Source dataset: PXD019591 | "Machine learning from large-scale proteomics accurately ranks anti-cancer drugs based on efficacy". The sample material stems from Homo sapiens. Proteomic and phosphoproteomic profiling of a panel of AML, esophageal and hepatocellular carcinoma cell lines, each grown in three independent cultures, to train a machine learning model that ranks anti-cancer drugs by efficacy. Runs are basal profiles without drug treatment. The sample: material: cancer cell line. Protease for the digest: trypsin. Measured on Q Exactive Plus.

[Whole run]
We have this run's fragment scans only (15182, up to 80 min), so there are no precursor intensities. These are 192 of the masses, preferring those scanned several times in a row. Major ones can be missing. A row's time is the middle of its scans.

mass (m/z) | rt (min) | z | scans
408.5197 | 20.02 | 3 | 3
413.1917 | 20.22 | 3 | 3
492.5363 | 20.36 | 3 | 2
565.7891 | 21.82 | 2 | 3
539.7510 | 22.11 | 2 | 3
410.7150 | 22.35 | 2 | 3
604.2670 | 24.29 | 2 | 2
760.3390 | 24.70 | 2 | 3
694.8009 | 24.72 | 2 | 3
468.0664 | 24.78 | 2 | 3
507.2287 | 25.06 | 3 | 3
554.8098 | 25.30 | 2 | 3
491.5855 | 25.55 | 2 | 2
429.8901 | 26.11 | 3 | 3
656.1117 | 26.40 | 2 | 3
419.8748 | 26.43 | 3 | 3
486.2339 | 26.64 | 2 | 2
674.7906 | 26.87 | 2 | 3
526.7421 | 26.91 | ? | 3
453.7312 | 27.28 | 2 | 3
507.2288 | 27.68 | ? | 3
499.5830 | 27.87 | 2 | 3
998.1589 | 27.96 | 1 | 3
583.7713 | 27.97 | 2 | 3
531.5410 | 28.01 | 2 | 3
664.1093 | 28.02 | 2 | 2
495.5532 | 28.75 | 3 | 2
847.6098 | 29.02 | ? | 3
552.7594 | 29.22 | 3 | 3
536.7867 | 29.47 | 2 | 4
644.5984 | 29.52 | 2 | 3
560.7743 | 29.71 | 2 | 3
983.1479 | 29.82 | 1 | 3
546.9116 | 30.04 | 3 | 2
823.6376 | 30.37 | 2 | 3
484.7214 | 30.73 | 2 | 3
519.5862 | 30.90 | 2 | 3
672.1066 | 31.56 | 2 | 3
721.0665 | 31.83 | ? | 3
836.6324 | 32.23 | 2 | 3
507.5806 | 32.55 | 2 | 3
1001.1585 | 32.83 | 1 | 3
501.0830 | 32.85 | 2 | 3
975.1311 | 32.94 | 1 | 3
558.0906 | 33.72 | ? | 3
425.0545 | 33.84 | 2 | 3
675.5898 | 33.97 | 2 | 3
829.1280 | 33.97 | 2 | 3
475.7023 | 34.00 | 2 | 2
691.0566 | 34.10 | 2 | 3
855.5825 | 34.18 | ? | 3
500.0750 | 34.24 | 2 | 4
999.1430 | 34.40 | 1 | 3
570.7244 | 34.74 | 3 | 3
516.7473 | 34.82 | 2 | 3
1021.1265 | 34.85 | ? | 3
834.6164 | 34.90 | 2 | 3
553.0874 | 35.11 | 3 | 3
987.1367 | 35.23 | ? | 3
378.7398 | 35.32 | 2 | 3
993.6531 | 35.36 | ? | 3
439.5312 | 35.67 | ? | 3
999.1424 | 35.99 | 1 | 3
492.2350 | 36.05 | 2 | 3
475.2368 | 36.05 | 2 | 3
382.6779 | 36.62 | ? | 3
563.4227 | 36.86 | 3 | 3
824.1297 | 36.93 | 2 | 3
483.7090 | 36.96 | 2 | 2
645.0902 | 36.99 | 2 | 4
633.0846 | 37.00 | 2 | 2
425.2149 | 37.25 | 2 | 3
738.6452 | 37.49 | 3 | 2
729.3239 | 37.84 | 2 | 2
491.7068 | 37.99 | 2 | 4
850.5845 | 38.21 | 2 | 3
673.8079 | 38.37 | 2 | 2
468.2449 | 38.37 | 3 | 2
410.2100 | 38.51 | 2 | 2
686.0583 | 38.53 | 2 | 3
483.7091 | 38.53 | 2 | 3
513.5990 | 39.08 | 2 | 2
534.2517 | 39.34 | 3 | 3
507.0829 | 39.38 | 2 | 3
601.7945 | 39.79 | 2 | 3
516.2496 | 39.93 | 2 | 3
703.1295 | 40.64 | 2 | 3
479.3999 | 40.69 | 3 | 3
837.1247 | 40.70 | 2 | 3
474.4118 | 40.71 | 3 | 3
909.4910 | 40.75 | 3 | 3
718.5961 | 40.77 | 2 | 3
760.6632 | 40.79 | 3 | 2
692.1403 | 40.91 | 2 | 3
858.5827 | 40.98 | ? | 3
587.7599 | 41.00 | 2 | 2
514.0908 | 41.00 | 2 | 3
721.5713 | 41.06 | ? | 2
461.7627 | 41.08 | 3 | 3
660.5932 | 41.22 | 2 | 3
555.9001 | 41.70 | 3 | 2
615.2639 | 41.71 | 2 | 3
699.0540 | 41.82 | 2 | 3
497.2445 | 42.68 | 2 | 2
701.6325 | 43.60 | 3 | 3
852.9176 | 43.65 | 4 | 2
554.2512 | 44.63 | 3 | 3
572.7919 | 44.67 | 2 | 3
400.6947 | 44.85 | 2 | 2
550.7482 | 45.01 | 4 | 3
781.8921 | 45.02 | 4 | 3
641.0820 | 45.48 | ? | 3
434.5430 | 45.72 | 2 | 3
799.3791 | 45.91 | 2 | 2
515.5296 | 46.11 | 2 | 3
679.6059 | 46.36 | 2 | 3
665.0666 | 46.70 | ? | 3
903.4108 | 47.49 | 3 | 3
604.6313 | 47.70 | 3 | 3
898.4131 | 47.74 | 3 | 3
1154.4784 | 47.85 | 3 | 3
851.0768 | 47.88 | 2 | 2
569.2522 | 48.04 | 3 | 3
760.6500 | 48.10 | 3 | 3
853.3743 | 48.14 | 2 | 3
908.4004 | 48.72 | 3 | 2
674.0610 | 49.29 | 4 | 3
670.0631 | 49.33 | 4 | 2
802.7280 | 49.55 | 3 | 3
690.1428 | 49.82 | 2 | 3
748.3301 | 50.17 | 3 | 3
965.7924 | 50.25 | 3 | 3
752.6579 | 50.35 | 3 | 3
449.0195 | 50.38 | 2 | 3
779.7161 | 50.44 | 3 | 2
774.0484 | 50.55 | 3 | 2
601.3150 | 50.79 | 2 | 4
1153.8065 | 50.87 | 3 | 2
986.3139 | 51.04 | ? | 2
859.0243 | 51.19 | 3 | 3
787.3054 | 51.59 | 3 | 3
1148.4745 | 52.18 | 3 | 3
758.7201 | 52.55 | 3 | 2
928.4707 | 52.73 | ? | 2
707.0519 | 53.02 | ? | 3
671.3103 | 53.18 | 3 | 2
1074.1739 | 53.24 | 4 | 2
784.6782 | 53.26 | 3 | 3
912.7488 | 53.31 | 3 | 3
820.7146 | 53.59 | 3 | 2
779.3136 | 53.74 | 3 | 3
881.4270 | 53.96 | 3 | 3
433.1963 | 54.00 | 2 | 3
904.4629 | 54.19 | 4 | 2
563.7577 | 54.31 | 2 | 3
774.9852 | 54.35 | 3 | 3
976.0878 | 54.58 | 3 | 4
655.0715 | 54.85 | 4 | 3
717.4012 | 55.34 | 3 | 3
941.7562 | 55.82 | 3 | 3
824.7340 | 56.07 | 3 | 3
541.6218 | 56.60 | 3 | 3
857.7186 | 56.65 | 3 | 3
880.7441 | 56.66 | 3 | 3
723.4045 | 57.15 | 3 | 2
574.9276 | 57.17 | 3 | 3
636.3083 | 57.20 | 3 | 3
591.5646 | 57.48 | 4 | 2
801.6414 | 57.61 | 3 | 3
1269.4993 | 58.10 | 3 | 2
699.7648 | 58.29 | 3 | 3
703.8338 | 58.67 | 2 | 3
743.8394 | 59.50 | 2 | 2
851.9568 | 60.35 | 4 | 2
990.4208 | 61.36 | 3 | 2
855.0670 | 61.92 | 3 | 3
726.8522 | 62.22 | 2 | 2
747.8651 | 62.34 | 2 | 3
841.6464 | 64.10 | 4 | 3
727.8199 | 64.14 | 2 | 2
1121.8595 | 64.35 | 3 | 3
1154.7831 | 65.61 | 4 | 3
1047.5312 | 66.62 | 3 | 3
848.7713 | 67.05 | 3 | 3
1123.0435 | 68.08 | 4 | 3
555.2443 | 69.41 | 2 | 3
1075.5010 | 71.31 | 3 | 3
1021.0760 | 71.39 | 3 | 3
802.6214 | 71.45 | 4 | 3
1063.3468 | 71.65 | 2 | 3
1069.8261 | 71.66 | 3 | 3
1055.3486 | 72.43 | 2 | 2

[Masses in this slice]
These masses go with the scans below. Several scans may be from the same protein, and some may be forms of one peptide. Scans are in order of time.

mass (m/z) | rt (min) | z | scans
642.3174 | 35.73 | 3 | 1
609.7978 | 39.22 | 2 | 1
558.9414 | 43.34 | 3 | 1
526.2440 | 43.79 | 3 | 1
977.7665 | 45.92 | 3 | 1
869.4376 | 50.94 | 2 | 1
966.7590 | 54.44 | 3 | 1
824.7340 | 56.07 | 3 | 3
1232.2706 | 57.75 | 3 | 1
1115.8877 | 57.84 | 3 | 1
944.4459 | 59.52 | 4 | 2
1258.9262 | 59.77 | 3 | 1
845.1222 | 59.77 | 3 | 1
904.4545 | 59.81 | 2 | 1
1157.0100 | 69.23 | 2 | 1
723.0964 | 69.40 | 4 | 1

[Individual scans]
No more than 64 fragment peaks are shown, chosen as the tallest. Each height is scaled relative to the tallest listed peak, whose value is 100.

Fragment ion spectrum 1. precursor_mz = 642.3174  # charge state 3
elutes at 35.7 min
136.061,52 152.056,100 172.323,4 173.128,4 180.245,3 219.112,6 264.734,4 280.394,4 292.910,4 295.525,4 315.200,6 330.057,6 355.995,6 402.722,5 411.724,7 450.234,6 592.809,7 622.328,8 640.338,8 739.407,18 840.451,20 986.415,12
Best candidate: ESRPGLVTVTSSQST[Phospho]PAK
Conf.: outside chance, 35%
Competing matches: ESRPGLVTVTSSQS[Phospho]TPAK (outside chance, 15%); ESRPGLVTVTS[Phospho]SQSTPAK (outside chance, 15%); ESRPGLVTVTSS[Phospho]QSTPAK (outside chance, 15%)
Source protein: Denticleless protein homolog (DTL, Q9NZJ0), if the peptide is right
Assigned peaks, taking the likeliest candidate: 315.200 y3 | 986.415 y9 | 640.338 b6 | 739.407 b7 | 840.451 b8 | 622.328 b6-H2O | 411.724 b8-H2O^2

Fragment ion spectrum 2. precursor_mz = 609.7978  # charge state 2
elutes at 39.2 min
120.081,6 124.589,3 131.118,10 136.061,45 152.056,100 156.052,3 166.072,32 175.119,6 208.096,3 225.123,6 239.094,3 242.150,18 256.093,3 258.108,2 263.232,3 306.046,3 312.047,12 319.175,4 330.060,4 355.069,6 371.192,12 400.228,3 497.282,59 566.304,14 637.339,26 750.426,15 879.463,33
Best candidate: LQELAS[Phospho]PPAGR
Conf.: secure, 99%
Source protein: MICAL-like protein 1 (MICALL1, Q8N3F8)
Assigned peaks: 175.119 y1 | 400.228 y4 | 497.282 y5 | 242.150 b2 | 371.192 b3 | 566.304 y6-H3PO4 | 637.339 y7-H3PO4 | 319.175 y7-H3PO4^2 | 750.426 y8-H3PO4 | 879.463 y9-H3PO4 | 225.123 b2-NH3 | 258.108 internal QE

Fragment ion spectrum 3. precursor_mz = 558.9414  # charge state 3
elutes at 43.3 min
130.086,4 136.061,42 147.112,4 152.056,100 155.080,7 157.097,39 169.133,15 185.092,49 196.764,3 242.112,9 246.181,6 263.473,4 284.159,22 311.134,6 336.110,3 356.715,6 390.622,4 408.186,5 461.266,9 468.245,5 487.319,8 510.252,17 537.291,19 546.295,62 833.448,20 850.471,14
Best candidate: SPVPSPGSSS[Phospho]PQLQVK
Conf.: uncertain, 50%
Competing matches: SPVPSPGSS[Phospho]SPQLQVK (outside chance, 20%); SPVPSPGS[Phospho]SSPQLQVK (outside chance, 10%); SPVPS[Phospho]PGSSSPQLQVK (outside chance, 5%)
Source protein: MICAL-like protein 1 (MICALL1, Q8N3F8)
Assigned peaks, taking the likeliest candidate: 147.112 y1 | 246.181 y2 | 487.319 y4 | 356.715 y6^2 | 185.092 b2 | 284.159 b3 | 468.245 b5 | 130.086 y1-NH3 | 157.097 a2 | 242.112 internal SPG

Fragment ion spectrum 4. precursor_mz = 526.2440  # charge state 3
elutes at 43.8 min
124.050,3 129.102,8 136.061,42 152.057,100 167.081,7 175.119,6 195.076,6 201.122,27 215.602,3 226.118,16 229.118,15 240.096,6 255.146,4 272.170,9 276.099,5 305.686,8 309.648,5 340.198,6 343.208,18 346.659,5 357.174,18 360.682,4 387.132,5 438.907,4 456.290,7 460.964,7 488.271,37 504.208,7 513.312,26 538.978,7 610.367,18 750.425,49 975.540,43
Best candidate: VEQM[Oxidation]PQAS[Phospho]PGLAPR
Conf.: secure, 99%
Source protein: MICAL-like protein 1 (MICALL1, Q8N3F8)
Assigned peaks: 175.119 y1 | 272.170 y2 | 343.208 y3 | 456.290 y4 | 513.312 y5 | 610.367 y6 | 305.686 y6^2 | 229.118 b2 | 357.174 b3 | 504.208 b4 | 255.146 y2-NH3 | 340.198 y7-H3PO4^2 | 750.425 y8-H3PO4 | 975.540 y10-H3PO4 | 488.271 y10-H3PO4^2 | 201.122 a2 | 226.118 internal PQ | 276.099 internal QM[Oxidation]

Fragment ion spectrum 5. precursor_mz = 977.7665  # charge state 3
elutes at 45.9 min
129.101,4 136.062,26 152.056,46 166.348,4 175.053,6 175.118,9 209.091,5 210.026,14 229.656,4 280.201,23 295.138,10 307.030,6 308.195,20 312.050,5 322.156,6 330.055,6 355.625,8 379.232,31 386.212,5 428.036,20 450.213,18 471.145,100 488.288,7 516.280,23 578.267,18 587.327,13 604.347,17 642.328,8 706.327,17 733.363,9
Best candidate: QPPPLAPQS[Phospho]PQGGVM[Oxidation]GGSNSNQQQQM[Oxidation]R
Conf.: outside chance, 25%
Competing matches: QPPPLAPQSPQGGVM[Oxidation]GGSNS[Phospho]NQQQQM[Oxidation]R (outside chance, 20%); QPPPLAPQSPQGGVM[Oxidation]GGS[Phospho]NSNQQQQM[Oxidation]R (outside chance, 15%)
Source protein: Transcriptional coactivator YAP1 (YAP1, P46937), if the peptide is right
Assigned peaks, taking the likeliest candidate: 175.118 y1 | 322.156 y2 | 450.213 y3 | 578.267 y4 | 706.327 y5 | 604.347 b6 | 386.212 y3-CH4SO | 642.328 y5-CH4SO | 209.091 b2-NH3 | 516.280 b5-NH3 | 587.327 b6-NH3 | 308.195 internal PPL | 379.232 internal PPLA

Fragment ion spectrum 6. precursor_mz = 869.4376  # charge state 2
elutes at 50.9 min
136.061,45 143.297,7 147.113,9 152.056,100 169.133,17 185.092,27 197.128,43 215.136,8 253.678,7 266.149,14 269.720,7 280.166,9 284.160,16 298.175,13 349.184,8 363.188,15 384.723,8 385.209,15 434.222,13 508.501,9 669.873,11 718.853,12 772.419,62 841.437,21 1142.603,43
Best candidate: LTSPVTSIS[Phospho]PIQASEK
Conf.: probable, 95%
Competing matches: LTSPVTS[Phospho]ISPIQASEK (outside chance, 5%)
Source protein: BRCA2-interacting transcriptional repressor EMSY (EMSY, Q7Z589)
Assigned peaks, taking the likeliest candidate: 147.113 y1 | 363.188 y3 | 434.222 y4 | 772.419 y7 | 718.853 y13^2 | 215.136 b2 | 841.437 y8-H3PO4 | 1142.603 y11-H3PO4 | 669.873 y13-H3PO4^2 | 197.128 b2-H2O | 284.160 b3-H2O | 185.092 internal SP | 280.166 internal PVT-H2O | 298.175 internal PVT | 385.209 internal TSPV

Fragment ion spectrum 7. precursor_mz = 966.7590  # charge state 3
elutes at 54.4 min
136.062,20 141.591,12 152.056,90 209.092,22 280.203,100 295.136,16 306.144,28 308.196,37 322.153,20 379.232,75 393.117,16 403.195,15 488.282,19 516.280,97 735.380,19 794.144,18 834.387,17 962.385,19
Best candidate: [Gln->pyro-Glu]-QPPPLAPQS[Phospho]PQGGVMGGSNSNQQQQM[Oxidation]R
Conf.: outside chance, 25%
Competing matches: [Gln->pyro-Glu]-QPPPLAPQSPQGGVMGGSNS[Phospho]NQQQQM[Oxidation]R (outside chance, 15%); [Gln->pyro-Glu]-QPPPLAPQSPQGGVMGGS[Phospho]NSNQQQQM[Oxidation]R (outside chance, 15%)
Source protein: Transcriptional coactivator YAP1 (YAP1, P46937), if the peptide is right
Assigned peaks, taking the likeliest candidate: 322.153 y2 | 834.387 y6 | 209.092 b2 | 306.144 b3 | 403.195 b4 | 516.280 b5 | 488.282 a5 | 308.196 internal PPL | 379.232 internal PPLA | 393.117 internal PQS[Phospho]

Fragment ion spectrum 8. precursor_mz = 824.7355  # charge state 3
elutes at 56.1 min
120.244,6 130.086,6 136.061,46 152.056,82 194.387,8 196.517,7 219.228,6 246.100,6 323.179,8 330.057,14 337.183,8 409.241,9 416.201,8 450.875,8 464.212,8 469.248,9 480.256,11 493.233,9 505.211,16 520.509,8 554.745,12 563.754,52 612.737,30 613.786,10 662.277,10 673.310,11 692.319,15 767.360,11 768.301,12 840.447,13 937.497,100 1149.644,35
Best candidate: S[Phospho]PRPAS[Phospho]PASNVVVLPSGSTVYVK
Conf.: favoured, 70%
Competing matches: S[Phospho]PRPASPAS[Phospho]NVVVLPSGSTVYVK (outside chance, 15%); SPRPAS[Phospho]PAS[Phospho]NVVVLPSGSTVYVK (outside chance, 5%)
Source protein: BRCA2-interacting transcriptional repressor EMSY (EMSY, Q7Z589)
Assigned peaks, taking the likeliest candidate: 409.241 y3 | 840.447 y8 | 937.497 y9 | 469.248 y9^2 | 1149.644 y11 | 612.737 b11^2 | 662.277 b12^2 | 130.086 y1-NH3 | 323.179 b3-H3PO4 | 563.754 b11-H3PO4^2

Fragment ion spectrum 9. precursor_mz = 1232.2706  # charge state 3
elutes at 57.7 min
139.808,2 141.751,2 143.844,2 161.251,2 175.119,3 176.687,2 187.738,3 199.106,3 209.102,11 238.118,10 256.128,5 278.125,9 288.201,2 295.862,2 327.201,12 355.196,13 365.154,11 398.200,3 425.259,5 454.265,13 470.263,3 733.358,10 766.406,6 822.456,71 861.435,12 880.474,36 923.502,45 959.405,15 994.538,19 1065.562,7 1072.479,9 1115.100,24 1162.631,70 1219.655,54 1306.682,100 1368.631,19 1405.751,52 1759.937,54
Best candidate: AHSS[Phospho]PASLQLGAVS[Phospho]PGTLTPTGVVSGPAATPTAQHLR
Conf.: favoured, 65%
Competing matches: AHS[Phospho]SPASLQLGAVS[Phospho]PGTLTPTGVVSGPAATPTAQHLR (outside chance, 20%); AHSSPAS[Phospho]LQLGAVS[Phospho]PGTLTPTGVVSGPAATPTAQHLR (outside chance, 15%)
Source protein: Transcriptional coactivator YAP1 (YAP1, P46937)
Assigned peaks, taking the likeliest candidate: 175.119 y1 | 288.201 y2 | 425.259 y3 | 822.456 y7 | 923.502 y8 | 994.538 y9 | 1162.631 y11 | 1219.655 y12 | 1306.682 y13 | 1405.751 y14 | 1759.937 y18 | 880.474 y18^2 | 1115.100 y23^2 | 209.102 b2 | 1072.479 b10 | 278.125 b3-H2O | 365.154 b4-H3PO4 | 733.358 b8-H3PO4 | 1368.631 b14-H3PO4 | 199.106 internal TP | 238.118 internal PAS-H2O | 256.128 internal PAS | 355.196 internal PTGV | 398.200 internal PTAQ | 454.265 internal PTGVV | 470.263 internal PGTLT

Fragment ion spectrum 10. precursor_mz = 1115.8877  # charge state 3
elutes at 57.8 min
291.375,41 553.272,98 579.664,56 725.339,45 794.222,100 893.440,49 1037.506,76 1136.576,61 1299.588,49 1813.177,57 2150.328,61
Best candidate: AHSS[Phospho]PASLQLGAVSPGTLTPTGVVSGPAATPTAQH
Conf.: outside chance, 30%
Competing matches: AHSSPAS[Phospho]LQLGAVSPGTLTPTGVVSGPAATPTAQH (outside chance, 10%); AHSSPASLQLGAVS[Phospho]PGTLTPTGVVSGPAATPTAQH (outside chance, 10%); AHS[Phospho]SPASLQLGAVSPGTLTPTGVVSGPAATPTAQH (outside chance, 5%)
Source protein: Transcriptional coactivator YAP1 (YAP1, P46937), if the peptide is right
Assigned peaks, taking the likeliest candidate: 553.272 y5 | 893.440 y9 | 1037.506 y11 | 1136.576 y12 | 1299.588 b13

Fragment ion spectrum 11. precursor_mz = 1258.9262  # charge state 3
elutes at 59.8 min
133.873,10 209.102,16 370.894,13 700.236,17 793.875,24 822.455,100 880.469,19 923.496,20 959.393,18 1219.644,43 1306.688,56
Best candidate: unidentified

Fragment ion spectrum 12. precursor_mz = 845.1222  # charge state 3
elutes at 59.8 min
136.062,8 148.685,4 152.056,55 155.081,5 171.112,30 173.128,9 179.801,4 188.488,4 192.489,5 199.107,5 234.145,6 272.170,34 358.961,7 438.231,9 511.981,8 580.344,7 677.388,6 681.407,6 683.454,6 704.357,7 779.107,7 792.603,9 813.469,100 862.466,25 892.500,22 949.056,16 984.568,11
Best candidate: TPPTAALSAPPPLISTLGGRPVS[Phospho]PR
Conf.: favoured, 75%
Competing matches: TPPTAALSAPPPLIS[Phospho]TLGGRPVSPR (outside chance, 10%); TPPTAALSAPPPLIST[Phospho]LGGRPVSPR (outside chance, 5%)
Source protein: Autism susceptibility gene 2 protein (AUTS2, Q8WXX7)
Assigned peaks, taking the likeliest candidate: 272.170 y2 | 862.466 y16^2 | 199.107 b2 | 813.469 y16-H3PO4^2 | 892.500 y18-H3PO4^2 | 949.056 y19-H3PO4^2 | 984.568 y20-H3PO4^2 | 171.112 a2

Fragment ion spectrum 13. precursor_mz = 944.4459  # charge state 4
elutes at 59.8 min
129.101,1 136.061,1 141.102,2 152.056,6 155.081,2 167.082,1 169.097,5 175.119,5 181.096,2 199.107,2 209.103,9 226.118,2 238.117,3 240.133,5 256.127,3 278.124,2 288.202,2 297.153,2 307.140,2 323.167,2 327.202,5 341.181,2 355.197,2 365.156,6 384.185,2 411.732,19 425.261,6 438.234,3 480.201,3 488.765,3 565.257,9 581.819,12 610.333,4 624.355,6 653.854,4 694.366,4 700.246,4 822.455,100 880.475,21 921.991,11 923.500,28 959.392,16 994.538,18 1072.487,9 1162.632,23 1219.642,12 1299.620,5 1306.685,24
Best candidate: AHSS[Phospho]PASLQLGAVS[Phospho]PGTLT[Phospho]PTGVVSGPAATPTAQHLR
Conf.: uncertain, 55%
Competing matches: AHS[Phospho]SPASLQLGAVS[Phospho]PGTLT[Phospho]PTGVVSGPAATPTAQHLR (outside chance, 25%); AHSS[Phospho]PASLQLGAVSPGT[Phospho]LT[Phospho]PTGVVSGPAATPTAQHLR (outside chance, 5%)
Source protein: Transcriptional coactivator YAP1 (YAP1, P46937)
Assigned peaks, taking the likeliest candidate: 175.119 y1 | 288.202 y2 | 425.261 y3 | 624.355 y5 | 822.455 y7 | 411.732 y7^2 | 923.500 y8 | 994.538 y9 | 1162.632 y11 | 581.819 y11^2 | 1219.642 y12 | 610.333 y12^2 | 1306.685 y13 | 880.475 y18^2 | 209.103 b2 | 959.392 b9 | 480.201 b9^2 | 1072.487 b10 | 565.257 b11^2 | 1299.620 b13 | 488.765 y9-H2O^2 | 694.366 y14-H2O^2 | 921.991 y19-H3PO4^2 | 278.124 b3-H2O | 365.156 b4-H3PO4 | 700.246 b7-H2O | 141.102 internal PA-CO | 155.081 internal PG | 169.097 internal PA | 181.096 internal PT-H2O | 199.107 internal PT | 226.118 internal GPA | 238.117 internal PAS-H2O | 240.133 internal PAA | 256.127 internal PAS | 297.153 internal GPAA | 341.181 internal VSGP | 355.197 internal PTGV | 438.234 internal PAATP

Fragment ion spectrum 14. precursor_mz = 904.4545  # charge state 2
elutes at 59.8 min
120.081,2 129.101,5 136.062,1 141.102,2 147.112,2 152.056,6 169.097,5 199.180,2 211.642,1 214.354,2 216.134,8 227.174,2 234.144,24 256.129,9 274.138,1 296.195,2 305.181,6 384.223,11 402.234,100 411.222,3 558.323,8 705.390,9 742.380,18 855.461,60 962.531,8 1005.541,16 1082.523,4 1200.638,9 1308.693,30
Best candidate: ILS[Phospho]DVTHSAVFGVPASK
Conf.: secure, 98%
Source protein: AP2-associated protein kinase 1 (AAK1, Q2M2I8)
Assigned peaks: 147.112 y1 | 234.144 y2 | 305.181 y3 | 402.234 y4 | 558.323 y6 | 705.390 y7 | 962.531 y10 | 1200.638 y12 | 227.174 b2 | 129.101 y1-H2O | 216.134 y2-H2O | 384.223 y4-H2O | 742.380 y15-H3PO4^2 | 296.195 b3-H3PO4 | 411.222 b4-H3PO4 | 1005.541 b10-H3PO4 | 1308.693 b13-H3PO4 | 199.180 a2 | 855.461 precursor-H3PO4^2 | 141.102 internal PA-CO | 169.097 internal PA | 256.129 internal PAS | 120.081 imm(F)

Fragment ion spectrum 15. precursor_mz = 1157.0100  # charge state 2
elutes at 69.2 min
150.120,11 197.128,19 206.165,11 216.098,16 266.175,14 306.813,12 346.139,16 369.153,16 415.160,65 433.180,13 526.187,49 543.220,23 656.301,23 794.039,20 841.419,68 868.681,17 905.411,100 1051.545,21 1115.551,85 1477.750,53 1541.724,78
Best candidate: QSS[Phospho]FEIPDDVPLPAGWEM[Oxidation]AK
Conf.: uncertain, 50%
Competing matches: QS[Phospho]SFEIPDDVPLPAGWEM[Oxidation]AK (outside chance, 10%)
Source protein: Transcriptional coactivator YAP1 (YAP1, P46937), if the peptide is right
Assigned peaks, taking the likeliest candidate: 905.411 y8 | 1115.551 y10 | 1541.724 y14 | 216.098 b2 | 841.419 y8-CH4SO

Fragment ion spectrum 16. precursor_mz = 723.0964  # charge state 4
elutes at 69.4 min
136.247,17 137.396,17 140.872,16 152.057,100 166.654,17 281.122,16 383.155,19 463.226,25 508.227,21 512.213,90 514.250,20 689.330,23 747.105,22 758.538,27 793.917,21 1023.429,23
Best candidate: EAEALLQSMGLTPESPIVPPPM[Oxidation]S[Phospho]PSSK
Conf.: uncertain, 40%
Competing matches: EAEALLQSMGLTPESPIVPPPM[Oxidation]SPSS[Phospho]K (outside chance, 10%); EAEALLQSMGLTPESPIVPPPM[Oxidation]SPS[Phospho]SK (outside chance, 10%)
Source protein: Isoform 2B of Cytoplasmic dynein 1 intermediate chain 2 (DYNC1I2, Q13409-2), if the peptide is right
Assigned peaks, taking the likeliest candidate: 1023.429 y9 | 512.213 y9^2 | 514.250 b5 | 463.226 y9-H3PO4^2 | 383.155 b4-H2O

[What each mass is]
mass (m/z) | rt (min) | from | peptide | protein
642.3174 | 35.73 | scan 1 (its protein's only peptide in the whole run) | ESRPGLVTVTSSQST[Phospho]PAK (only a guess) | DTL, if the peptide is right (rests on one peptide)
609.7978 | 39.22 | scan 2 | LQELAS[Phospho]PPAGR | MICALL1
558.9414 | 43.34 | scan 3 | SPVPSPGSSS[Phospho]PQLQVK (site uncertain) | MICALL1
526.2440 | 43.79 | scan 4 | VEQM[Oxidation]PQAS[Phospho]PGLAPR | MICALL1
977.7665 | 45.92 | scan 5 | QPPPLAPQS[Phospho]PQGGVM[Oxidation]GGSNSNQQQQM[Oxidation]R (only a guess) | YAP1, if the peptide is right
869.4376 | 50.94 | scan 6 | LTSPVTSIS[Phospho]PIQASEK (site uncertain) | EMSY
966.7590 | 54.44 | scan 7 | [Gln->pyro-Glu]-QPPPLAPQS[Phospho]PQGGVMGGSNSNQQQQM[Oxidation]R (only a guess) | YAP1, if the peptide is right
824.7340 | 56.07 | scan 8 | S[Phospho]PRPAS[Phospho]PASNVVVLPSGSTVYVK (site uncertain) | EMSY
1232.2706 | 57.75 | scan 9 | AHSS[Phospho]PASLQLGAVS[Phospho]PGTLTPTGVVSGPAATPTAQHLR (site uncertain) | YAP1
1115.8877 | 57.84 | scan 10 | AHSS[Phospho]PASLQLGAVSPGTLTPTGVVSGPAATPTAQH (only a guess) | YAP1, if the peptide is right
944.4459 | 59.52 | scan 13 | AHSS[Phospho]PASLQLGAVS[Phospho]PGTLT[Phospho]PTGVVSGPAATPTAQHLR (site uncertain) | YAP1
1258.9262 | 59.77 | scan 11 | unknown | -
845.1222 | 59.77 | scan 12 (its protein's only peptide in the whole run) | TPPTAALSAPPPLISTLGGRPVS[Phospho]PR (site uncertain) | AUTS2 (rests on one peptide)
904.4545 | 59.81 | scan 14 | ILS[Phospho]DVTHSAVFGVPASK | AAK1
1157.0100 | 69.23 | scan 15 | QSS[Phospho]FEIPDDVPLPAGWEM[Oxidation]AK (only a guess) | YAP1, if the peptide is right
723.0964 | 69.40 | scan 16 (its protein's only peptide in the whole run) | EAEALLQSMGLTPESPIVPPPM[Oxidation]S[Phospho]PSSK (only a guess) | DYNC1I2, if the peptide is right (rests on one peptide)

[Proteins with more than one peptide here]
- Scans 2, 3 and 4: 3 peptides of MICAL-like protein 1 (MICALL1, Q8N3F8). These scans cover residues 290-300, 571-584 and 612-627 of its 863 residues.
- Scans 6 and 8: 2 peptides of BRCA2-interacting transcriptional repressor EMSY (EMSY, Q7Z589). These scans cover residues 168-190 and 1128-1143 of its 1322 residues.